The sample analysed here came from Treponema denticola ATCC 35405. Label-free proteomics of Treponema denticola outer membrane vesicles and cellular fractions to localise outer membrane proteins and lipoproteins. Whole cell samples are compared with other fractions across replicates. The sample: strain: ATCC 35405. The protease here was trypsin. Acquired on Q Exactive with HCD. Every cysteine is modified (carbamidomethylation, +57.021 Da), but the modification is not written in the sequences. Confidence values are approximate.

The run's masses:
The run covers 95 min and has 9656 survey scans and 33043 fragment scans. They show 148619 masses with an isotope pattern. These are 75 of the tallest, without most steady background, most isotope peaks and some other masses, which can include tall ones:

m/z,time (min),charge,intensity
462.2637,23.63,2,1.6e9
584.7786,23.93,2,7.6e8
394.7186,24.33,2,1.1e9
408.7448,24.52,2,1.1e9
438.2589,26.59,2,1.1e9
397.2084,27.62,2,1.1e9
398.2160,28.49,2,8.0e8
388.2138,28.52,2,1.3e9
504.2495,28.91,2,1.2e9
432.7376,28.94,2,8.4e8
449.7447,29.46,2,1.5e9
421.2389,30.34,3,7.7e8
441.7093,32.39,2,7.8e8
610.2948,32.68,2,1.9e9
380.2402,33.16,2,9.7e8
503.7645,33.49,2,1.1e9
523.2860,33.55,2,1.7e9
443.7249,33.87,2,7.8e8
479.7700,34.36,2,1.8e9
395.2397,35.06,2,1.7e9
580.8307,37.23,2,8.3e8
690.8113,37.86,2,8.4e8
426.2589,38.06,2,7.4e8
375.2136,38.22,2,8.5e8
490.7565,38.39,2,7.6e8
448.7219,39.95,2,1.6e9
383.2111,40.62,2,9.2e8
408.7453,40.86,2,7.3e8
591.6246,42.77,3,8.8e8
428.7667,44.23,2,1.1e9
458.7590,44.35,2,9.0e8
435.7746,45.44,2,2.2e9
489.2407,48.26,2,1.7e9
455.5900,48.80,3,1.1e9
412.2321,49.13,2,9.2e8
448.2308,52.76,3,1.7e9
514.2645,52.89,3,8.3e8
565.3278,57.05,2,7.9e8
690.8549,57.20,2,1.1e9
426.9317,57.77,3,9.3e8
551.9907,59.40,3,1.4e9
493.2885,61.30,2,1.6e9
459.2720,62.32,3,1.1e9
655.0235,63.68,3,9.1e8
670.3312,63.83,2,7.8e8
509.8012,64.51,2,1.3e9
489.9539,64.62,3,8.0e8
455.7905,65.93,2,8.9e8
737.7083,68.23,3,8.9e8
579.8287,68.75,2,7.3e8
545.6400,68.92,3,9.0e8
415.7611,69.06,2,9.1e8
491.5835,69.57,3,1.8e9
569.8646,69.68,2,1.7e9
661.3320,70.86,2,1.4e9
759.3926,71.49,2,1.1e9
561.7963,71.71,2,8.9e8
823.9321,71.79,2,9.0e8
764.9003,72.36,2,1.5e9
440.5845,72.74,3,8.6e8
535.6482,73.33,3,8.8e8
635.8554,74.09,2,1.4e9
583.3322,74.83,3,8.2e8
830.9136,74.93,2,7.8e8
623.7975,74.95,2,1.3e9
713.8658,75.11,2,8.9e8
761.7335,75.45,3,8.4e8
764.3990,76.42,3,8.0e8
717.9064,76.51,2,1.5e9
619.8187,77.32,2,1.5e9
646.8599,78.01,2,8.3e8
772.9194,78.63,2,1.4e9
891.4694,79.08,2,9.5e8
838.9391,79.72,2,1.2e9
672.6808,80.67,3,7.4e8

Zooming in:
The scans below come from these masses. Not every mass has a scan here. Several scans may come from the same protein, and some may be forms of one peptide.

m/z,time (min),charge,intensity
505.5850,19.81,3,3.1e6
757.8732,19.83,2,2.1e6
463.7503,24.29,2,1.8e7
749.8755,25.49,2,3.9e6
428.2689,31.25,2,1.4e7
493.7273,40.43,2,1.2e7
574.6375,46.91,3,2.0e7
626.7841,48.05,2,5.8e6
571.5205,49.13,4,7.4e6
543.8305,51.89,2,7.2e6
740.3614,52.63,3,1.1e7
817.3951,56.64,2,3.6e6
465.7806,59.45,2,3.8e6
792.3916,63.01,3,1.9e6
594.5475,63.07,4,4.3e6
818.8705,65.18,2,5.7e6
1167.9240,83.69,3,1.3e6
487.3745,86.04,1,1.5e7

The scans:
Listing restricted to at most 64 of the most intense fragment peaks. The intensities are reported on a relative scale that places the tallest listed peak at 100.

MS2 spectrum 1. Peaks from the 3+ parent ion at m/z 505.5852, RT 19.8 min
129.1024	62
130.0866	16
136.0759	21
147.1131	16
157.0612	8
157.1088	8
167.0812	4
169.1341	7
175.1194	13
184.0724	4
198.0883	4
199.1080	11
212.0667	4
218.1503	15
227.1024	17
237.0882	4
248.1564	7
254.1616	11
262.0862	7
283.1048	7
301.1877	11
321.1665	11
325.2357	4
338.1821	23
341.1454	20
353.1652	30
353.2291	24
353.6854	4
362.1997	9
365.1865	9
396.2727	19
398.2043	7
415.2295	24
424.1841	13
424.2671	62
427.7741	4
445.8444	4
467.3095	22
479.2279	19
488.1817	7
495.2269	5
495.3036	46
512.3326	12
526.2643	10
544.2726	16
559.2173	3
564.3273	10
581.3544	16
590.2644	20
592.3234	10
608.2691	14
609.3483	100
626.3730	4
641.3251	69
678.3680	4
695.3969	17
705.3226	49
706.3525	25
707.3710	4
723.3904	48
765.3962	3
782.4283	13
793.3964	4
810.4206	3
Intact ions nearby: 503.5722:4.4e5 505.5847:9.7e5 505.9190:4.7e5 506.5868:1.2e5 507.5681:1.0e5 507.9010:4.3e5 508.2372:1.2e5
Ranked matches:
- RPVAANNSPENM(ox)AK: 0.99
Source protein: OmpA family protein (TDE_0664, Q73PY1)
Fragment matches:
129.1024	62	y1-H2O
130.0866	16	y1-NH3
136.0759	21	unassigned
147.1131	16	y1
157.0612	8	unassigned
157.1088	8	unassigned
167.0812	4	unassigned
169.1341	7	unassigned
175.1194	13	unassigned
184.0724	4	unassigned
198.0883	4	unassigned
199.1080	11	int(PE-CO)
212.0667	4	unassigned
218.1503	15	y2
227.1024	17	int(PE)
237.0882	4	unassigned
248.1564	7	b5^2
254.1616	11	b2
262.0862	7	int(NM(ox))
283.1048	7	unassigned
301.1877	11	y3-CH4SO
321.1665	11	y6-CH4SO^2
325.2357	4	a3
338.1821	23	unassigned
341.1454	20	int(PEN)
353.1652	30	y6^2
353.2291	24	b3
353.6854	4	b7-NH3^2
362.1997	9	b7^2
365.1865	9	y3
396.2727	19	a4
398.2043	7	unassigned
415.2295	24	y4-CH4SO
424.1841	13	unassigned
424.2671	62	b4
427.7741	4	unassigned
445.8444	4	unassigned
467.3095	22	a5
479.2279	19	y4
488.1817	7	int(PENM(ox))
495.2269	5	unassigned
495.3036	46	b5
512.3326	12	unassigned
526.2643	10	unassigned
544.2726	16	y5-CH4SO
559.2173	3	int(PENM(ox)A)
564.3273	10	unassigned
581.3544	16	a6
590.2644	20	y5-H2O
592.3234	10	b6-NH3
608.2691	14	y5
609.3483	100	b6
626.3730	4	unassigned
641.3251	69	y6-CH4SO
678.3680	4	unassigned
695.3969	17	a7
705.3226	49	y6
706.3525	25	unassigned
707.3710	4	unassigned
723.3904	48	b7
765.3962	3	unassigned
782.4283	13	a8
793.3964	4	b8-NH3
810.4206	3	b8

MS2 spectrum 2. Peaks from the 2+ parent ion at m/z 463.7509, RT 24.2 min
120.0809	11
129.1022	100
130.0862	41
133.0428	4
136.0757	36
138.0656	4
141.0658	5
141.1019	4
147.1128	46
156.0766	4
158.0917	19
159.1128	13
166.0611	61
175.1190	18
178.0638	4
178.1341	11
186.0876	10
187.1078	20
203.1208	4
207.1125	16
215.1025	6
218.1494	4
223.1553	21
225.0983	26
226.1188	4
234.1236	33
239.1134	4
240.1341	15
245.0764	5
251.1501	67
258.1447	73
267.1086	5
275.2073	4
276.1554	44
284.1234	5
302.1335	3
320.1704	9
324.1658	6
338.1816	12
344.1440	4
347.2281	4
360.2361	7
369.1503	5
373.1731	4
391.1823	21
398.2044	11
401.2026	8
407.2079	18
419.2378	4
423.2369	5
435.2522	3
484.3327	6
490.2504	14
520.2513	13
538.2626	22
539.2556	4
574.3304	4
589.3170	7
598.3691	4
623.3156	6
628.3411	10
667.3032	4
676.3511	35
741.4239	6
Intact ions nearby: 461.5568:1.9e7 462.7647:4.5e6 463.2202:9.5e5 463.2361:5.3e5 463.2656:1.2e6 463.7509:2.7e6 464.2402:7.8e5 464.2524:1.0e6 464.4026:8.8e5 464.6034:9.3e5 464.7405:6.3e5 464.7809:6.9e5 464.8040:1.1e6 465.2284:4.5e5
Ranked matches:
- IHSVVDEK: 0.99
Source protein: OmpA family protein (TDE_0664, Q73PY1)
Fragment matches:
120.0809	11	unassigned
129.1022	100	y1-H2O
130.0862	41	y1-NH3
133.0428	4	unassigned
136.0757	36	unassigned
138.0656	4	unassigned
141.0658	5	unassigned
141.1019	4	unassigned
147.1128	46	y1
156.0766	4	unassigned
158.0917	19	unassigned
159.1128	13	int(SV-CO)
166.0611	61	unassigned
175.1190	18	unassigned
178.0638	4	unassigned
178.1341	11	unassigned
186.0876	10	unassigned
187.1078	20	int(SV)
203.1208	4	unassigned
207.1125	16	unassigned
215.1025	6	int(VD)
218.1494	4	unassigned
223.1553	21	a2
225.0983	26	int(HS)
226.1188	4	unassigned
234.1236	33	unassigned
239.1134	4	unassigned
240.1341	15	unassigned
245.0764	5	int(DE)
251.1501	67	b2
258.1447	73	y2-H2O
267.1086	5	unassigned
275.2073	4	unassigned
276.1554	44	y2
284.1234	5	unassigned
302.1335	3	unassigned
320.1704	9	b3-H2O
324.1658	6	int(HSV)
338.1816	12	b3
344.1440	4	int(VDE)
347.2281	4	unassigned
360.2361	7	unassigned
369.1503	5	unassigned
373.1731	4	y3-H2O
391.1823	21	y3
398.2044	11	y7-H2O^2
401.2026	8	int(SVVD)
407.2079	18	y7^2
419.2378	4	b4-H2O
423.2369	5	int(HSVV)
435.2522	3	unassigned
484.3327	6	unassigned
490.2504	14	y4
520.2513	13	unassigned
538.2626	22	unassigned
539.2556	4	unassigned
574.3304	4	unassigned
589.3170	7	y5
598.3691	4	unassigned
623.3156	6	unassigned
628.3411	10	unassigned
667.3032	4	unassigned
676.3511	35	y6
741.4239	6	unassigned

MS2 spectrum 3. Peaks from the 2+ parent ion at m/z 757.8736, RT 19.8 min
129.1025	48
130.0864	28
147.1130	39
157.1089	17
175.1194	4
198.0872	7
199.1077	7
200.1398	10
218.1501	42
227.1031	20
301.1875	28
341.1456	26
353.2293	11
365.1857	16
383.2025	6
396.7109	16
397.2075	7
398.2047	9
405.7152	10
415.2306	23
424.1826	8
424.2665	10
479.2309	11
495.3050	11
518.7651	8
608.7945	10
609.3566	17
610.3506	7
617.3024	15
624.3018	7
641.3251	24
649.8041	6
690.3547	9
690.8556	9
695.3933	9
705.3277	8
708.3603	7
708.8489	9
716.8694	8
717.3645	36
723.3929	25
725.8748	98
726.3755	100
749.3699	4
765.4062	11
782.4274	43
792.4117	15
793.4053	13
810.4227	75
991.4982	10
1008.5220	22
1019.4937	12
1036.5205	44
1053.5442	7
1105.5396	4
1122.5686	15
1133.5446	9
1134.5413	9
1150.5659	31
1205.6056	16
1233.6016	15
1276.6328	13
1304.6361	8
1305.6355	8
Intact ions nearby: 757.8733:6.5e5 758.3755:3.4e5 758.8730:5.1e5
The same neutral mass as scan 1, at another charge and at about the same time. Shared peaks include scan 1's b6, b7, b8, y1, y2, y3, y4 and y6.
Ranked matches:
- RPVAANNSPENM(ox)AK: 0.99
Source protein: OmpA family protein (TDE_0664, Q73PY1)
Fragment matches:
129.1025	48	y1-H2O
130.0864	28	y1-NH3
147.1130	39	y1
157.1089	17	unassigned
175.1194	4	unassigned
198.0872	7	unassigned
199.1077	7	unassigned
200.1398	10	y2-H2O
218.1501	42	y2
227.1031	20	unassigned
301.1875	28	y3-CH4SO
341.1456	26	int(PEN)
353.2293	11	b3
365.1857	16	y3
383.2025	6	unassigned
396.7109	16	b8-H2O^2
397.2075	7	b8-NH3^2
398.2047	9	unassigned
405.7152	10	b8^2
415.2306	23	y4-CH4SO
424.1826	8	unassigned
424.2665	10	b4
479.2309	11	y4
495.3050	11	b5
518.7651	8	b10^2
608.7945	10	unassigned
609.3566	17	b6
610.3506	7	unassigned
617.3024	15	unassigned
624.3018	7	unassigned
641.3251	24	y6-CH4SO
649.8041	6	unassigned
690.3547	9	unassigned
690.8556	9	unassigned
695.3933	9	a7
705.3277	8	y6
708.3603	7	unassigned
708.8489	9	unassigned
716.8694	8	unassigned
717.3645	36	unassigned
723.3929	25	b7
725.8748	98	precursor-CH4SO^2
726.3755	100	precursor-CH4SO^2 M+1
749.3699	4	precursor-NH3^2
765.4062	11	unassigned
782.4274	43	a8
792.4117	15	b8-H2O
793.4053	13	b8-NH3
810.4227	75	b8
991.4982	10	unassigned
1008.5220	22	a10
1019.4937	12	b10-NH3
1036.5205	44	b10
1053.5442	7	unassigned
1105.5396	4	unassigned
1122.5686	15	a11
1133.5446	9	b11-NH3
1134.5413	9	b11-NH3 M+1
1150.5659	31	b11
1205.6056	16	unassigned
1233.6016	15	b12-CH4SO
1276.6328	13	unassigned
1304.6361	8	b13-CH4SO
1305.6355	8	b13-CH4SO M+1

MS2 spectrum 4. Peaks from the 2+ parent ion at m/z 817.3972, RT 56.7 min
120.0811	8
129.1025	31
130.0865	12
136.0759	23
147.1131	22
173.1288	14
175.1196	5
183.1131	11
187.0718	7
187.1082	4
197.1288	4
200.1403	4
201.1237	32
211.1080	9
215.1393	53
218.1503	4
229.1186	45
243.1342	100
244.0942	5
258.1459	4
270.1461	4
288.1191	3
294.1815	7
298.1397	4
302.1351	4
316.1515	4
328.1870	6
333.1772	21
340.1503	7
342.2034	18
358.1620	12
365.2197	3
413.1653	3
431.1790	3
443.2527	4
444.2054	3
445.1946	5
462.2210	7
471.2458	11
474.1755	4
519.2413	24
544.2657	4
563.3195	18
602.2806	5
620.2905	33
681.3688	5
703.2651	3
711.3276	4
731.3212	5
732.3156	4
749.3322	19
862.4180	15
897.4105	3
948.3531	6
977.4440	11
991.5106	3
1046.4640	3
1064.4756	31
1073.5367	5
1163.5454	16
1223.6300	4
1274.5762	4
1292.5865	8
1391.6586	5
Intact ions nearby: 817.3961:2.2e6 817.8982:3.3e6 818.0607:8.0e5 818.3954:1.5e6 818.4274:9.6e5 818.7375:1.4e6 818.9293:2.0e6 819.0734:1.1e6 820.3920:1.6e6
Ranked matches:
- IEVEVSDIETGEGEK: 0.99
Source protein: OmpA family protein (TDE_0664, Q73PY1)
Fragment matches:
120.0811	8	unassigned
129.1025	31	y1-H2O
130.0865	12	y1-NH3
136.0759	23	unassigned
147.1131	22	y1
173.1288	14	unassigned
175.1196	5	unassigned
183.1131	11	unassigned
187.0718	7	int(GE)
187.1082	4	int(VS)
197.1288	4	unassigned
200.1403	4	unassigned
201.1237	32	int(EV-CO)
211.1080	9	int(EV-H2O)
215.1393	53	a2
218.1503	4	unassigned
229.1186	45	int(EV)
243.1342	100	b2
244.0942	5	int(GEG)
258.1459	4	y2-H2O
270.1461	4	unassigned
288.1191	3	int(ETG)
294.1815	7	unassigned
298.1397	4	unassigned
302.1351	4	int(VSD)
316.1515	4	y3-NH3
328.1870	6	int(VEV)
333.1772	21	y3
340.1503	7	int(EVE-H2O)
342.2034	18	b3
358.1620	12	int(EVE)
365.2197	3	unassigned
413.1653	3	unassigned
431.1790	3	int(EVSD)
443.2527	4	a4
444.2054	3	y4-H2O
445.1946	5	y4-NH3
462.2210	7	y4
471.2458	11	b4
474.1755	4	unassigned
519.2413	24	y5
544.2657	4	unassigned
563.3195	18	unassigned
602.2806	5	y6-H2O
620.2905	33	y6
681.3688	5	unassigned
703.2651	3	unassigned
711.3276	4	unassigned
731.3212	5	y7-H2O
732.3156	4	unassigned
749.3322	19	y7
862.4180	15	y8
897.4105	3	unassigned
948.3531	6	unassigned
977.4440	11	y9
991.5106	3	unassigned
1046.4640	3	y10-H2O
1064.4756	31	y10
1073.5367	5	unassigned
1163.5454	16	y11
1223.6300	4	unassigned
1274.5762	4	y12-H2O
1292.5865	8	y12
1391.6586	5	y13

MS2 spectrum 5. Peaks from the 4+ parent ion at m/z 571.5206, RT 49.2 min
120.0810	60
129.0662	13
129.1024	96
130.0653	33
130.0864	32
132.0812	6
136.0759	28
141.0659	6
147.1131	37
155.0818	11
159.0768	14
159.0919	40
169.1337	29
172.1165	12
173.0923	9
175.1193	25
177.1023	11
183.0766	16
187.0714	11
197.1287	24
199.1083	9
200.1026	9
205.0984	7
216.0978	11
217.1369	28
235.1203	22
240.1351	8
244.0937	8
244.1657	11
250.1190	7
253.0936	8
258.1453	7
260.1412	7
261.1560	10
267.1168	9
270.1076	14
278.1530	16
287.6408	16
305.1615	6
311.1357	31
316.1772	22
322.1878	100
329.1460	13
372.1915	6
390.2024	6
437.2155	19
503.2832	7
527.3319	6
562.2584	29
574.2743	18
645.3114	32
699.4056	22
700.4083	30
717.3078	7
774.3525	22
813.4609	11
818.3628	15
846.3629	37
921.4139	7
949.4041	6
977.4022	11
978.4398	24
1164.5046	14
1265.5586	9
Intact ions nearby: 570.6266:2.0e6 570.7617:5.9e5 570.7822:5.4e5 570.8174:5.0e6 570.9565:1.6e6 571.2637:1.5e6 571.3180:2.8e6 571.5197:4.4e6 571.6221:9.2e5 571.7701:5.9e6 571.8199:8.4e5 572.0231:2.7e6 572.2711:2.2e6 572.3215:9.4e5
Ranked matches:
- HPVKPGDTWTGEGFEAHDFR: 0.99
Source protein: OmpA family protein (TDE_0664, Q73PY1)
Fragment matches:
120.0810	60	immonium F
129.0662	13	unassigned
129.1024	96	unassigned
130.0653	33	unassigned
130.0864	32	unassigned
132.0812	6	unassigned
136.0759	28	unassigned
141.0659	6	unassigned
147.1131	37	unassigned
155.0818	11	unassigned
159.0768	14	unassigned
159.0919	40	immonium W
169.1337	29	unassigned
172.1165	12	unassigned
173.0923	9	unassigned
175.1193	25	y1
177.1023	11	unassigned
183.0766	16	unassigned
187.0714	11	unassigned
197.1287	24	unassigned
199.1083	9	unassigned
200.1026	9	unassigned
205.0984	7	unassigned
216.0978	11	unassigned
217.1369	28	unassigned
235.1203	22	b2
240.1351	8	unassigned
244.0937	8	int(GEG)
244.1657	11	unassigned
250.1190	7	unassigned
253.0936	8	unassigned
258.1453	7	unassigned
260.1412	7	unassigned
261.1560	10	unassigned
267.1168	9	unassigned
270.1076	14	int(PGD)
278.1530	16	unassigned
287.6408	16	y4^2
305.1615	6	y2-NH3
311.1357	31	unassigned
316.1772	22	b3-H2O
322.1878	100	y2
329.1460	13	unassigned
372.1915	6	unassigned
390.2024	6	unassigned
437.2155	19	y3
503.2832	7	unassigned
527.3319	6	unassigned
562.2584	29	unassigned
574.2743	18	y4
645.3114	32	y5
699.4056	22	unassigned
700.4083	30	unassigned
717.3078	7	unassigned
774.3525	22	y6
813.4609	11	unassigned
818.3628	15	unassigned
846.3629	37	unassigned
921.4139	7	unassigned
949.4041	6	unassigned
977.4022	11	unassigned
978.4398	24	y8
1164.5046	14	y10
1265.5586	9	y11
Likely interfering peptide: EAQLPVIENK, 2+, precursor 570.82. Ions: y1 147.1131, y2 261.1560, b3 329.1460, y3 390.2024, y4 503.2832, y6 699.4056

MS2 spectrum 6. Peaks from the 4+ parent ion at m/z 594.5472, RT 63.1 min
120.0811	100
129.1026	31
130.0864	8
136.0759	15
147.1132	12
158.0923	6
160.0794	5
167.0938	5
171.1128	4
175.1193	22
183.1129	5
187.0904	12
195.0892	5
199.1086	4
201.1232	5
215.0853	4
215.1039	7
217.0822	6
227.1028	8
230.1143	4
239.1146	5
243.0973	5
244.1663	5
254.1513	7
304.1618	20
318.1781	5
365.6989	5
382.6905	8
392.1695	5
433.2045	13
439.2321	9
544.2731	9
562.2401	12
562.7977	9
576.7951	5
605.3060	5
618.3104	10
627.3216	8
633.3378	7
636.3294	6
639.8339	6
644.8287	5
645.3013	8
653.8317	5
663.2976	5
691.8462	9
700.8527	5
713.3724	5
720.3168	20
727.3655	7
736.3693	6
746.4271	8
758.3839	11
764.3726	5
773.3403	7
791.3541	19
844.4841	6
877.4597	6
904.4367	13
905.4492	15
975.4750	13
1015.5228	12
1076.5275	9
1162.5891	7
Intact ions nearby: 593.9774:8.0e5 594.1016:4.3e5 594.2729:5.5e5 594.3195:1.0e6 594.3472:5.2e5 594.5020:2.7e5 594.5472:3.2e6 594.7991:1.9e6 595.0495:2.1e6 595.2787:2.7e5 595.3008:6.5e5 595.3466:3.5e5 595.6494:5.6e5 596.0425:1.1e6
Ranked matches:
- FPDREFLISGHTALAGTEEER: 0.98
Source protein: OmpA family protein (TDE_0664, Q73PY1)
Fragment matches:
120.0811	100	immonium F
129.1026	31	unassigned
130.0864	8	unassigned
136.0759	15	unassigned
147.1132	12	unassigned
158.0923	6	y1-NH3
160.0794	5	unassigned
167.0938	5	int(GH-CO)
171.1128	4	unassigned
175.1193	22	y1
183.1129	5	int(IS-H2O)
187.0904	12	unassigned
195.0892	5	int(GH)
199.1086	4	unassigned
201.1232	5	int(IS)
215.0853	4	unassigned
215.1039	7	unassigned
217.0822	6	unassigned
227.1028	8	unassigned
230.1143	4	int(AGT)
239.1146	5	int(HT)
243.0973	5	unassigned
244.1663	5	unassigned
254.1513	7	unassigned
304.1618	20	y2
318.1781	5	unassigned
365.6989	5	unassigned
382.6905	8	unassigned
392.1695	5	unassigned
433.2045	13	y3
439.2321	9	unassigned
544.2731	9	unassigned
562.2401	12	unassigned
562.7977	9	unassigned
576.7951	5	unassigned
605.3060	5	unassigned
618.3104	10	unassigned
627.3216	8	unassigned
633.3378	7	unassigned
636.3294	6	unassigned
639.8339	6	unassigned
644.8287	5	unassigned
645.3013	8	b5
653.8317	5	unassigned
663.2976	5	y5
691.8462	9	b12-H2O^2
700.8527	5	b12^2
713.3724	5	unassigned
720.3168	20	y6
727.3655	7	b13-H2O^2
736.3693	6	b13^2
746.4271	8	unassigned
758.3839	11	int(PDREFL)
764.3726	5	unassigned
773.3403	7	y7-H2O
791.3541	19	y7
844.4841	6	unassigned
877.4597	6	a7
904.4367	13	y8
905.4492	15	b7
975.4750	13	y9
1015.5228	12	unassigned
1076.5275	9	y10
1162.5891	7	b10

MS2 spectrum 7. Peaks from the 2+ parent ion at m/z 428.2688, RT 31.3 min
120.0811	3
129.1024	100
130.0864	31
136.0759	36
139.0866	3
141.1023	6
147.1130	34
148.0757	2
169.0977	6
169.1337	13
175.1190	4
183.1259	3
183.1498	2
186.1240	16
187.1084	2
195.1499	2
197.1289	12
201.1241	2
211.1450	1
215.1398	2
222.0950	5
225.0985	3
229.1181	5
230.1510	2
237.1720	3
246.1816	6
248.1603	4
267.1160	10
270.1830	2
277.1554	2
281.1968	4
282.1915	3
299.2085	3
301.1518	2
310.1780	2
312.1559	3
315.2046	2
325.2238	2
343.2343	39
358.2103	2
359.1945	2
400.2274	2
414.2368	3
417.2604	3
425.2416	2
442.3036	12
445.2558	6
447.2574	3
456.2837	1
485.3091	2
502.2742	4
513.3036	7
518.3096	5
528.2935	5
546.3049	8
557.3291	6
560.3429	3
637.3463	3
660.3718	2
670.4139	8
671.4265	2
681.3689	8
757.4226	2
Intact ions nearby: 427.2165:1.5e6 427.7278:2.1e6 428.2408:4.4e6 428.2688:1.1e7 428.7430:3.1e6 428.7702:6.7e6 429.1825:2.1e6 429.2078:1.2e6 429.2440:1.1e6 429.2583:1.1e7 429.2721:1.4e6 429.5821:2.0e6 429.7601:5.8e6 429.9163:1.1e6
Ranked matches:
- GKIDVPVK: 0.99
Source protein: OmpA family protein (TDE_0664, Q73PY1)
Fragment matches:
120.0811	3	unassigned
129.1024	100	y1-H2O
130.0864	31	y1-NH3
136.0759	36	unassigned
139.0866	3	unassigned
141.1023	6	unassigned
147.1130	34	y1
148.0757	2	unassigned
169.0977	6	b2-NH3
169.1337	13	unassigned
175.1190	4	unassigned
183.1259	3	unassigned
183.1498	2	unassigned
186.1240	16	b2
187.1084	2	unassigned
195.1499	2	unassigned
197.1289	12	unassigned
201.1241	2	unassigned
211.1450	1	unassigned
215.1398	2	unassigned
222.0950	5	unassigned
225.0985	3	unassigned
229.1181	5	unassigned
230.1510	2	unassigned
237.1720	3	unassigned
246.1816	6	y2
248.1603	4	unassigned
267.1160	10	unassigned
270.1830	2	unassigned
277.1554	2	unassigned
281.1968	4	b3-H2O
282.1915	3	unassigned
299.2085	3	b3
301.1518	2	unassigned
310.1780	2	unassigned
312.1559	3	int(DVP)
315.2046	2	unassigned
325.2238	2	y3-H2O
343.2343	39	y3
358.2103	2	unassigned
359.1945	2	unassigned
400.2274	2	unassigned
414.2368	3	b4
417.2604	3	unassigned
425.2416	2	int(IDVP)
442.3036	12	y4
445.2558	6	unassigned
447.2574	3	unassigned
456.2837	1	int(KIDV)
485.3091	2	a5
502.2742	4	unassigned
513.3036	7	b5
518.3096	5	unassigned
528.2935	5	unassigned
546.3049	8	unassigned
557.3291	6	y5
560.3429	3	unassigned
637.3463	3	unassigned
660.3718	2	unassigned
670.4139	8	y6
671.4265	2	unassigned
681.3689	8	unassigned
757.4226	2	unassigned

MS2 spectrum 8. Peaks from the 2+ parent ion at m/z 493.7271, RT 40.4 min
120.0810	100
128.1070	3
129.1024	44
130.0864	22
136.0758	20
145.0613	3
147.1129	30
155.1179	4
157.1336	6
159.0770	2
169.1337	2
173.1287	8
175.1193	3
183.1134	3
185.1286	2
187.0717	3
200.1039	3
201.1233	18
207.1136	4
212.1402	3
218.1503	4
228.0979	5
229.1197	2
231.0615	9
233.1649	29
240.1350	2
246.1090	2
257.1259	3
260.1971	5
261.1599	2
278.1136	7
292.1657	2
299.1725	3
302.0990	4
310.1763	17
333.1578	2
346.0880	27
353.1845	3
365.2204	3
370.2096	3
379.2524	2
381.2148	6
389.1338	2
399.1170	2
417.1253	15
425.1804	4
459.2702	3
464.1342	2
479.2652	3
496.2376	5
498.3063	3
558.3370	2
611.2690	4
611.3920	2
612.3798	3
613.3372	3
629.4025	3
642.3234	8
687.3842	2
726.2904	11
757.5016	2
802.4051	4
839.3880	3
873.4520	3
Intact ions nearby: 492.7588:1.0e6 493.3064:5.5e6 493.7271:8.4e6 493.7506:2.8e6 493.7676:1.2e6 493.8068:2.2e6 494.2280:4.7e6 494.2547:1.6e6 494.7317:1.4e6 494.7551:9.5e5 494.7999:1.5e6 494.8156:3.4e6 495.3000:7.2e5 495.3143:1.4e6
Ranked matches:
- FIDDDAYK: 0.99
Source protein: OmpA family protein (TDE_0664, Q73PY1)
Fragment matches:
120.0810	100	immonium F
128.1070	3	unassigned
129.1024	44	y1-H2O
130.0864	22	y1-NH3
136.0758	20	immonium Y
145.0613	3	unassigned
147.1129	30	y1
155.1179	4	unassigned
157.1336	6	unassigned
159.0770	2	int(DA-CO)
169.1337	2	unassigned
173.1287	8	unassigned
175.1193	3	unassigned
183.1134	3	unassigned
185.1286	2	unassigned
187.0717	3	int(DA)
200.1039	3	unassigned
201.1233	18	int(ID-CO)
207.1136	4	unassigned
212.1402	3	unassigned
218.1503	4	unassigned
228.0979	5	unassigned
229.1197	2	int(ID)
231.0615	9	int(DD)
233.1649	29	a2
240.1350	2	unassigned
246.1090	2	unassigned
257.1259	3	unassigned
260.1971	5	unassigned
261.1599	2	b2
278.1136	7	unassigned
292.1657	2	y2-H2O
299.1725	3	unassigned
302.0990	4	int(DDA)
310.1763	17	y2
333.1578	2	unassigned
346.0880	27	int(DDD)
353.1845	3	unassigned
365.2204	3	unassigned
370.2096	3	unassigned
379.2524	2	unassigned
381.2148	6	y3
389.1338	2	unassigned
399.1170	2	unassigned
417.1253	15	int(DDDA)
425.1804	4	unassigned
459.2702	3	unassigned
464.1342	2	unassigned
479.2652	3	unassigned
496.2376	5	y4
498.3063	3	unassigned
558.3370	2	unassigned
611.2690	4	y5
611.3920	2	unassigned
612.3798	3	unassigned
613.3372	3	unassigned
629.4025	3	unassigned
642.3234	8	unassigned
687.3842	2	unassigned
726.2904	11	y6
757.5016	2	unassigned
802.4051	4	unassigned
839.3880	3	y7
873.4520	3	unassigned

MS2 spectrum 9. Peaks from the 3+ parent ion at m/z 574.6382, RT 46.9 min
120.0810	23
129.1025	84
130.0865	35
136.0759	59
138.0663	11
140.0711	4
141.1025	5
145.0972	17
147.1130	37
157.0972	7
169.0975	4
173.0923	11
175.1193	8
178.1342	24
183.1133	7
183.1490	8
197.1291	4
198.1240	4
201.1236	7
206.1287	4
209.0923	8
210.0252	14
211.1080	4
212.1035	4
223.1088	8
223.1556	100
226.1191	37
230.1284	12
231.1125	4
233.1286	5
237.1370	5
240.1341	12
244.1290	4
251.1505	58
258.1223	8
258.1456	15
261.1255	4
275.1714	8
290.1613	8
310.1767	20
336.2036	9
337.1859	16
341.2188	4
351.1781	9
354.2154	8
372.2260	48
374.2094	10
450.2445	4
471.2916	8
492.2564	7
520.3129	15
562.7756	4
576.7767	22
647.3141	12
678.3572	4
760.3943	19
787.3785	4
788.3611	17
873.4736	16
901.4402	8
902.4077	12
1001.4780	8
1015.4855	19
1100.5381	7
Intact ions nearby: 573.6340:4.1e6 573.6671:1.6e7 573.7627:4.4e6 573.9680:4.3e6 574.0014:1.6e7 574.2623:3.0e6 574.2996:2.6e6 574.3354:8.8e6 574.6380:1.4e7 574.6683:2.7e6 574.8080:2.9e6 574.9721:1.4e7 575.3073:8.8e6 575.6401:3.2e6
Ranked matches:
- HITASYDLNHVVPQK: 0.99
Source protein: OmpA family protein (TDE_0664, Q73PY1)
Fragment matches:
120.0810	23	unassigned
129.1025	84	y1-H2O
130.0865	35	y1-NH3
136.0759	59	immonium Y
138.0663	11	unassigned
140.0711	4	unassigned
141.1025	5	unassigned
145.0972	17	int(TA-CO)
147.1130	37	y1
157.0972	7	unassigned
169.0975	4	unassigned
173.0923	11	int(TA)
175.1193	8	unassigned
178.1342	24	unassigned
183.1133	7	unassigned
183.1490	8	unassigned
197.1291	4	int(VP)
198.1240	4	int(PQ-CO)
201.1236	7	unassigned
206.1287	4	unassigned
209.0923	8	unassigned
210.0252	14	unassigned
211.1080	4	unassigned
212.1035	4	unassigned
223.1088	8	unassigned
223.1556	100	a2
226.1191	37	int(PQ)
230.1284	12	unassigned
231.1125	4	unassigned
233.1286	5	unassigned
237.1370	5	int(HV)
240.1341	12	unassigned
244.1290	4	unassigned
251.1505	58	b2
258.1223	8	unassigned
258.1456	15	y2-NH3
261.1255	4	unassigned
275.1714	8	y2
290.1613	8	unassigned
310.1767	20	unassigned
336.2036	9	int(HVV)
337.1859	16	unassigned
341.2188	4	unassigned
351.1781	9	int(NHV)
354.2154	8	y6^2
372.2260	48	y3
374.2094	10	unassigned
450.2445	4	int(NHVV)
471.2916	8	y4
492.2564	7	b5-H2O
520.3129	15	unassigned
562.7756	4	unassigned
576.7767	22	b10^2
647.3141	12	unassigned
678.3572	4	unassigned
760.3943	19	unassigned
787.3785	4	unassigned
788.3611	17	b7
873.4736	16	unassigned
901.4402	8	b8
902.4077	12	unassigned
1001.4780	8	unassigned
1015.4855	19	b9
1100.5381	7	unassigned

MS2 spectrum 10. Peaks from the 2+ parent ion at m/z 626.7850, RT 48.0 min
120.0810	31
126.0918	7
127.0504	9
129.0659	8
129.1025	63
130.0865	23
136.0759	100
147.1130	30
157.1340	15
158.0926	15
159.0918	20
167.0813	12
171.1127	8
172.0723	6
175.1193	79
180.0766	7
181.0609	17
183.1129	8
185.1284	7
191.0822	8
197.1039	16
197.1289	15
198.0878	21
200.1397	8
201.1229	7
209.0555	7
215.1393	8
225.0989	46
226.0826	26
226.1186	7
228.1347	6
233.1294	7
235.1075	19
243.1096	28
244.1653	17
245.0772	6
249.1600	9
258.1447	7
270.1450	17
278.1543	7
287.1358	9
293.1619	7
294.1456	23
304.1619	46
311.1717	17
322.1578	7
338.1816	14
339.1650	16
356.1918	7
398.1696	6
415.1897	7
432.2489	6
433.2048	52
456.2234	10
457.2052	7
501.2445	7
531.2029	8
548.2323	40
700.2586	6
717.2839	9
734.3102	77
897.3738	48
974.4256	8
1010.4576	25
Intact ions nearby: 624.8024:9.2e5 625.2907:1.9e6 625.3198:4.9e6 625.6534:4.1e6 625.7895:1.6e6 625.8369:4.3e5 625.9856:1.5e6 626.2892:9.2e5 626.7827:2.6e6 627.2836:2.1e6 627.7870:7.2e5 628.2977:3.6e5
Ranked matches:
- QNLYWDEER: 0.99
Source protein: OmpA family protein (TDE_0664, Q73PY1)
Fragment matches:
120.0810	31	unassigned
126.0918	7	unassigned
127.0504	9	unassigned
129.0659	8	unassigned
129.1025	63	unassigned
130.0865	23	unassigned
136.0759	100	immonium Y
147.1130	30	unassigned
157.1340	15	unassigned
158.0926	15	y1-NH3
159.0918	20	immonium W
167.0813	12	unassigned
171.1127	8	unassigned
172.0723	6	unassigned
175.1193	79	y1
180.0766	7	unassigned
181.0609	17	unassigned
183.1129	8	unassigned
185.1284	7	unassigned
191.0822	8	unassigned
197.1039	16	unassigned
197.1289	15	unassigned
198.0878	21	unassigned
200.1397	8	int(NL-CO)
201.1229	7	unassigned
209.0555	7	unassigned
215.1393	8	unassigned
225.0989	46	b2-H2O
226.0826	26	b2-NH3
226.1186	7	unassigned
228.1347	6	int(NL)
233.1294	7	unassigned
235.1075	19	unassigned
243.1096	28	b2
244.1653	17	unassigned
245.0772	6	int(DE)
249.1600	9	unassigned
258.1447	7	unassigned
270.1450	17	unassigned
278.1543	7	unassigned
287.1358	9	y2-NH3
293.1619	7	unassigned
294.1456	23	unassigned
304.1619	46	y2
311.1717	17	unassigned
322.1578	7	unassigned
338.1816	14	b3-H2O
339.1650	16	b3-NH3
356.1918	7	b3
398.1696	6	unassigned
415.1897	7	y3-H2O
432.2489	6	unassigned
433.2048	52	y3
456.2234	10	unassigned
457.2052	7	unassigned
501.2445	7	b4-H2O
531.2029	8	y4-NH3
548.2323	40	y4
700.2586	6	unassigned
717.2839	9	y5-NH3
734.3102	77	y5
897.3738	48	y6
974.4256	8	unassigned
1010.4576	25	y7

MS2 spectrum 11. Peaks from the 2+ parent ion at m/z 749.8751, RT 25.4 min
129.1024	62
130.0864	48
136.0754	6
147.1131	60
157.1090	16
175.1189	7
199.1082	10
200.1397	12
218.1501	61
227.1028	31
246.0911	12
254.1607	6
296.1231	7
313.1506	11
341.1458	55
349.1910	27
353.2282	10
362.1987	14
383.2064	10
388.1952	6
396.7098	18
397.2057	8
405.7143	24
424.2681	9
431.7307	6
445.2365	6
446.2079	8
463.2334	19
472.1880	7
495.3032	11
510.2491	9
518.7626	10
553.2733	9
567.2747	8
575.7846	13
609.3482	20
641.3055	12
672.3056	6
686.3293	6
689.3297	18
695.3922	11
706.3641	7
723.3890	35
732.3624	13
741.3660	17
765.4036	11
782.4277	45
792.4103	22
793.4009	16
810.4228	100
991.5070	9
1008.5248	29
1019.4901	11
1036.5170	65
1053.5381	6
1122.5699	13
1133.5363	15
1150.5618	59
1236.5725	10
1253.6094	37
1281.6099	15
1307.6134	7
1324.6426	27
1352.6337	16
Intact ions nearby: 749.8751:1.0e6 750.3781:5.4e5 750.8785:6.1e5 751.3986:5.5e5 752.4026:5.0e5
Against scan 3, this peptide measures about 16.00 Da lighter. Recurring here: that scan's b7, b8, b8^2, b10, b10^2, b11, y1 and y2. Moved by the same mass: that scan's y3 to 349.1910, y4 to 463.2334, y6 to 689.3297.
Ranked matches:
- RPVAANNSPENMAK: 0.99
Source protein: OmpA family protein (TDE_0664, Q73PY1)
Fragment matches:
129.1024	62	y1-H2O
130.0864	48	y1-NH3
136.0754	6	unassigned
147.1131	60	y1
157.1090	16	unassigned
175.1189	7	unassigned
199.1082	10	int(PE-CO)
200.1397	12	y2-H2O
218.1501	61	y2
227.1028	31	int(PE)
246.0911	12	int(NM)
254.1607	6	b2
296.1231	7	unassigned
313.1506	11	unassigned
341.1458	55	int(PEN)
349.1910	27	y3
353.2282	10	b3
362.1987	14	b7^2
383.2064	10	unassigned
388.1952	6	unassigned
396.7098	18	b8-H2O^2
397.2057	8	b8-NH3^2
405.7143	24	b8^2
424.2681	9	b4
431.7307	6	unassigned
445.2365	6	b9-H2O^2
446.2079	8	y4-NH3
463.2334	19	y4
472.1880	7	int(PENM)
495.3032	11	b5
510.2491	9	b10-NH3^2
518.7626	10	b10^2
553.2733	9	unassigned
567.2747	8	b11-NH3^2
575.7846	13	b11^2
609.3482	20	b6
641.3055	12	b12^2
672.3056	6	y6-NH3
686.3293	6	unassigned
689.3297	18	y6
695.3922	11	a7
706.3641	7	b7-NH3
723.3890	35	b7
732.3624	13	unassigned
741.3660	17	precursor-NH3^2
765.4036	11	unassigned
782.4277	45	a8
792.4103	22	b8-H2O
793.4009	16	b8-NH3
810.4228	100	b8
991.5070	9	unassigned
1008.5248	29	a10
1019.4901	11	b10-NH3
1036.5170	65	b10
1053.5381	6	unassigned
1122.5699	13	a11
1133.5363	15	b11-NH3
1150.5618	59	b11
1236.5725	10	unassigned
1253.6094	37	a12
1281.6099	15	b12
1307.6134	7	unassigned
1324.6426	27	y13-H2O
1352.6337	16	b13

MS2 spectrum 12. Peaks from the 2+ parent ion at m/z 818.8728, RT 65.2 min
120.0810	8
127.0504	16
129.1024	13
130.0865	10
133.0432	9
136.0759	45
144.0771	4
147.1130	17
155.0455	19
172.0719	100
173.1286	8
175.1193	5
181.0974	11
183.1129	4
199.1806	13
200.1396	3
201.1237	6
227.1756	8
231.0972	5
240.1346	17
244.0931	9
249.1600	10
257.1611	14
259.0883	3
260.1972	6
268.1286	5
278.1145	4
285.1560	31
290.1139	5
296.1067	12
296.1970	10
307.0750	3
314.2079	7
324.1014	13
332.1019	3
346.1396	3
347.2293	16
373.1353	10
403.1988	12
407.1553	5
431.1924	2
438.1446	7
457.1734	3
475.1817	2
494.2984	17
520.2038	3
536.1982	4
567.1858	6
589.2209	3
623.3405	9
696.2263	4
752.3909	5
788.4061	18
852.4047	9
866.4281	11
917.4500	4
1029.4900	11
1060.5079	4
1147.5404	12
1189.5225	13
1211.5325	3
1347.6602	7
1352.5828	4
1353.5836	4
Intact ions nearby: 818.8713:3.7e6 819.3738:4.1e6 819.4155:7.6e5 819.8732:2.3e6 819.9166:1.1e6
Ranked matches:
- GNLYCYNEEFSIK: 0.99
Source protein: OmpA family protein (TDE_0664, Q73PY1)
Fragment matches:
120.0810	8	immonium F
127.0504	16	unassigned
129.1024	13	y1-H2O
130.0865	10	y1-NH3
133.0432	9	immonium C(cam)
136.0759	45	immonium Y
144.0771	4	a2
147.1130	17	y1
155.0455	19	b2-NH3
172.0719	100	b2
173.1286	8	int(SI-CO)
175.1193	5	unassigned
181.0974	11	unassigned
183.1129	4	int(SI-H2O)
199.1806	13	unassigned
200.1396	3	unassigned
201.1237	6	int(SI)
227.1756	8	unassigned
231.0972	5	unassigned
240.1346	17	unassigned
244.0931	9	int(NE)
249.1600	10	unassigned
257.1611	14	a3
259.0883	3	unassigned
260.1972	6	y2
268.1286	5	b3-NH3
278.1145	4	int(YN)
285.1560	31	b3
290.1139	5	unassigned
296.1067	12	int(YC-CO)
296.1970	10	unassigned
307.0750	3	unassigned
314.2079	7	unassigned
324.1014	13	int(YC)
332.1019	3	unassigned
346.1396	3	unassigned
347.2293	16	y3
373.1353	10	int(NEE)
403.1988	12	unassigned
407.1553	5	int(YNE)
431.1924	2	b4-NH3
438.1446	7	int(CYN)
457.1734	3	unassigned
475.1817	2	unassigned
494.2984	17	y4
520.2038	3	int(NEEF)
536.1982	4	int(YNEE)
567.1858	6	int(CYNE)
589.2209	3	unassigned
623.3405	9	y5
696.2263	4	unassigned
752.3909	5	y6
788.4061	18	unassigned
852.4047	9	unassigned
866.4281	11	y7
917.4500	4	unassigned
1029.4900	11	y8
1060.5079	4	unassigned
1147.5404	12	unassigned
1189.5225	13	y9
1211.5325	3	unassigned
1347.6602	7	unassigned
1352.5828	4	y10
1353.5836	4	y10 M+1

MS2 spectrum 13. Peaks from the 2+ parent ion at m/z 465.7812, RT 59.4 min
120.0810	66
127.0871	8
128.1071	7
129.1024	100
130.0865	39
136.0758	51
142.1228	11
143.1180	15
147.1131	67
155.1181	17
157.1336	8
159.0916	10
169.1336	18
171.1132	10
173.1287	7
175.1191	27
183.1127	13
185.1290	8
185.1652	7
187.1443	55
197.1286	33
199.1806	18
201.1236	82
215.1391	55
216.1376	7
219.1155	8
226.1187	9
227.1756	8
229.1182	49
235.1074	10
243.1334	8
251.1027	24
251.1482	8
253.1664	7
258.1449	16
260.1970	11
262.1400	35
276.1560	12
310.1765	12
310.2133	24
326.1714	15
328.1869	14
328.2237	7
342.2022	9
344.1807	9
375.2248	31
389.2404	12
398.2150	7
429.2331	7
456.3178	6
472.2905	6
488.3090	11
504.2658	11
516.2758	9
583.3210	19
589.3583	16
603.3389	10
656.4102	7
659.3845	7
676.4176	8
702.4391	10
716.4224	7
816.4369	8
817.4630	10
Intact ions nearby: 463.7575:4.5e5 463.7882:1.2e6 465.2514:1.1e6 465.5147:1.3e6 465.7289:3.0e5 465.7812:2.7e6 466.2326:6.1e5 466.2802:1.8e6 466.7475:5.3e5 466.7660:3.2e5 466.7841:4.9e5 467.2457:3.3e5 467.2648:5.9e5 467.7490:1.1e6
Ranked matches:
- VEITILDK: 0.90
Source protein: OmpA family protein (TDE_0664, Q73PY1)
Fragment matches:
120.0810	66	unassigned
127.0871	8	unassigned
128.1071	7	unassigned
129.1024	100	y1-H2O
130.0865	39	y1-NH3
136.0758	51	unassigned
142.1228	11	unassigned
143.1180	15	unassigned
147.1131	67	y1
155.1181	17	unassigned
157.1336	8	unassigned
159.0916	10	unassigned
169.1336	18	unassigned
171.1132	10	unassigned
173.1287	7	unassigned
175.1191	27	unassigned
183.1127	13	unassigned
185.1290	8	unassigned
185.1652	7	unassigned
187.1443	55	unassigned
197.1286	33	unassigned
199.1806	18	unassigned
201.1236	82	a2
215.1391	55	unassigned
216.1376	7	unassigned
219.1155	8	unassigned
226.1187	9	unassigned
227.1756	8	unassigned
229.1182	49	b2
235.1074	10	unassigned
243.1334	8	unassigned
251.1027	24	unassigned
251.1482	8	unassigned
253.1664	7	unassigned
258.1449	16	unassigned
260.1970	11	unassigned
262.1400	35	y2
276.1560	12	unassigned
310.1765	12	unassigned
310.2133	24	unassigned
326.1714	15	int(EIT-H2O)
328.1869	14	unassigned
328.2237	7	unassigned
342.2022	9	b3
344.1807	9	int(EIT)
375.2248	31	y3
389.2404	12	unassigned
398.2150	7	unassigned
429.2331	7	unassigned
456.3178	6	unassigned
472.2905	6	unassigned
488.3090	11	y4
504.2658	11	unassigned
516.2758	9	unassigned
583.3210	19	unassigned
589.3583	16	y5
603.3389	10	unassigned
656.4102	7	unassigned
659.3845	7	unassigned
676.4176	8	unassigned
702.4391	10	y6
716.4224	7	unassigned
816.4369	8	unassigned
817.4630	10	unassigned
Likely interfering peptide: ITLVDIEK, 2+, precursor 465.78. Ions: b2 215.1391, y2 276.1560, b3 328.2237, y3 389.2404, y4 504.2658, y5 603.3389, y6 716.4224, y7 817.4630

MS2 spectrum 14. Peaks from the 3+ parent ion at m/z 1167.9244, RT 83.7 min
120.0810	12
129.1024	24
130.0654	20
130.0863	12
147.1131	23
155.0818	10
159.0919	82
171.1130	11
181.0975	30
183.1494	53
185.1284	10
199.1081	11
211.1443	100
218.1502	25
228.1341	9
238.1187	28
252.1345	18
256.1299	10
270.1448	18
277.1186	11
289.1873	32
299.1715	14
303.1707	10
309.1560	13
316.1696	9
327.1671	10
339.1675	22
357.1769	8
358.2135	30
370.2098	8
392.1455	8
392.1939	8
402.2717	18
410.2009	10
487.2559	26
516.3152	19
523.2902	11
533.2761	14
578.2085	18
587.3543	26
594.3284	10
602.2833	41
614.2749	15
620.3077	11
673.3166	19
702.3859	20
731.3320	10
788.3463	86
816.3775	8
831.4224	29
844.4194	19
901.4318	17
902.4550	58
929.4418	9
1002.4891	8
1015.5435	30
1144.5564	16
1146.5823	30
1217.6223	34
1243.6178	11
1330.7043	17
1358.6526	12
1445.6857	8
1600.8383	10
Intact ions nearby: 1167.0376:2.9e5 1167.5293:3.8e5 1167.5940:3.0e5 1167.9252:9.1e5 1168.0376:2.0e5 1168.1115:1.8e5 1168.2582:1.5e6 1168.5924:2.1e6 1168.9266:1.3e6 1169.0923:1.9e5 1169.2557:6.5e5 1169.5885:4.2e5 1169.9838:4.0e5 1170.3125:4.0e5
Ranked matches: no peptide assigned

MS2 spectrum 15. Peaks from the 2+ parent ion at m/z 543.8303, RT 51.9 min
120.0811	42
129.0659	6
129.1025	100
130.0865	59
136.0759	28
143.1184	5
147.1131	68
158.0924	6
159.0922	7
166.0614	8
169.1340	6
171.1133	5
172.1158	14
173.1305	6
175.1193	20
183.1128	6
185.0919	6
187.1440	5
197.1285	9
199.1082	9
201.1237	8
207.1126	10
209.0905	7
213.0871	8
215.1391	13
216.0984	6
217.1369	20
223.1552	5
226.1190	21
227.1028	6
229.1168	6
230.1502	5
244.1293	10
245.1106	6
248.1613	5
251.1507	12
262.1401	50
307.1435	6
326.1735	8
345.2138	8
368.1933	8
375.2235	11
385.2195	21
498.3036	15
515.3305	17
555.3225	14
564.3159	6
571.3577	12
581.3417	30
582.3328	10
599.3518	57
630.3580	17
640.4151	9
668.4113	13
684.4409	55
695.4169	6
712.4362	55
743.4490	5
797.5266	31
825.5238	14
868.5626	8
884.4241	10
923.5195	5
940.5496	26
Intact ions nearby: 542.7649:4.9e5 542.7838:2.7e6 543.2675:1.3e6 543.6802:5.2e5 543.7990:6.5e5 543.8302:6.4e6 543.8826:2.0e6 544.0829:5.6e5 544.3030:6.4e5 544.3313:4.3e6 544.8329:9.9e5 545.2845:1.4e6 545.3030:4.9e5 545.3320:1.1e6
Relative to scan 13, the neutral mass is about 156.10 Da heavier. The peaks in common include scan 13's y1, y2 and y3. Shifted by that mass: that scan's b2 to 385.2195 (b3 here), b3 to 498.3036 (b4 here).
Ranked matches:
- RVEITILDK: 0.99
Source protein: OmpA family protein (TDE_0664, Q73PY1)
Fragment matches:
120.0811	42	unassigned
129.0659	6	unassigned
129.1025	100	y1-H2O
130.0865	59	y1-NH3
136.0759	28	unassigned
143.1184	5	unassigned
147.1131	68	y1
158.0924	6	unassigned
159.0922	7	unassigned
166.0614	8	unassigned
169.1340	6	unassigned
171.1133	5	unassigned
172.1158	14	unassigned
173.1305	6	unassigned
175.1193	20	unassigned
183.1128	6	unassigned
185.0919	6	unassigned
187.1440	5	int(IT-CO)
197.1285	9	int(IT-H2O)
199.1082	9	unassigned
201.1237	8	int(VE-CO)
207.1126	10	unassigned
209.0905	7	unassigned
213.0871	8	unassigned
215.1391	13	int(IT)
216.0984	6	unassigned
217.1369	20	unassigned
223.1552	5	unassigned
226.1190	21	unassigned
227.1028	6	unassigned
229.1168	6	int(VE)
230.1502	5	unassigned
244.1293	10	y2-H2O
245.1106	6	y2-NH3
248.1613	5	unassigned
251.1507	12	unassigned
262.1401	50	y2
307.1435	6	unassigned
326.1735	8	unassigned
345.2138	8	unassigned
368.1933	8	b3-NH3
375.2235	11	y3
385.2195	21	b3
498.3036	15	b4
515.3305	17	unassigned
555.3225	14	unassigned
564.3159	6	unassigned
571.3577	12	a5
581.3417	30	b5-H2O
582.3328	10	unassigned
599.3518	57	b5
630.3580	17	unassigned
640.4151	9	unassigned
668.4113	13	unassigned
684.4409	55	a6
695.4169	6	unassigned
712.4362	55	b6
743.4490	5	unassigned
797.5266	31	a7
825.5238	14	b7
868.5626	8	unassigned
884.4241	10	unassigned
923.5195	5	b8-NH3
940.5496	26	b8

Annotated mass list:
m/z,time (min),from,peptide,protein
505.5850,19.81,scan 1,RPVAANNSPENM(ox)AK,OmpA family protein (Q73PY1)
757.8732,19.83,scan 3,RPVAANNSPENM(ox)AK,OmpA family protein (Q73PY1)
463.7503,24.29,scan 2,IHSVVDEK,OmpA family protein (Q73PY1)
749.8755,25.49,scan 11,RPVAANNSPENMAK,OmpA family protein (Q73PY1)
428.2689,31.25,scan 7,GKIDVPVK,OmpA family protein (Q73PY1)
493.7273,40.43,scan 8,FIDDDAYK,OmpA family protein (Q73PY1)
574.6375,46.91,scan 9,HITASYDLNHVVPQK,OmpA family protein (Q73PY1)
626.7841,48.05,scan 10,QNLYWDEER,OmpA family protein (Q73PY1)
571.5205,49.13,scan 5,HPVKPGDTWTGEGFEAHDFR,OmpA family protein (Q73PY1)
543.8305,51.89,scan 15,RVEITILDK,OmpA family protein (Q73PY1)
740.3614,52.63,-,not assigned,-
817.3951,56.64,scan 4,IEVEVSDIETGEGEK,OmpA family protein (Q73PY1)
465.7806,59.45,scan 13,VEITILDK,OmpA family protein (Q73PY1)
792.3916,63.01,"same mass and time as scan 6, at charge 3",FPDREFLISGHTALAGTEEER,OmpA family protein (Q73PY1)
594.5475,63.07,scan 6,FPDREFLISGHTALAGTEEER,OmpA family protein (Q73PY1)
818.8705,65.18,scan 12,GNLYCYNEEFSIK,OmpA family protein (Q73PY1)
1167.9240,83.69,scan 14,not assigned,-
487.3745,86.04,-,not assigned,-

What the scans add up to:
- Scans 1, 2, 3, 4, 5, 6, 7, 8, 9, 10, 11, 12, 13 and 15: 12 peptides of OmpA family protein (TDE_0664, Q73PY1). These scans cover residues 43-58, 75-89, 148-167, 199-213, 220-227, 234-255, 343-363, 398-411 and 414-422 of its 422 residues.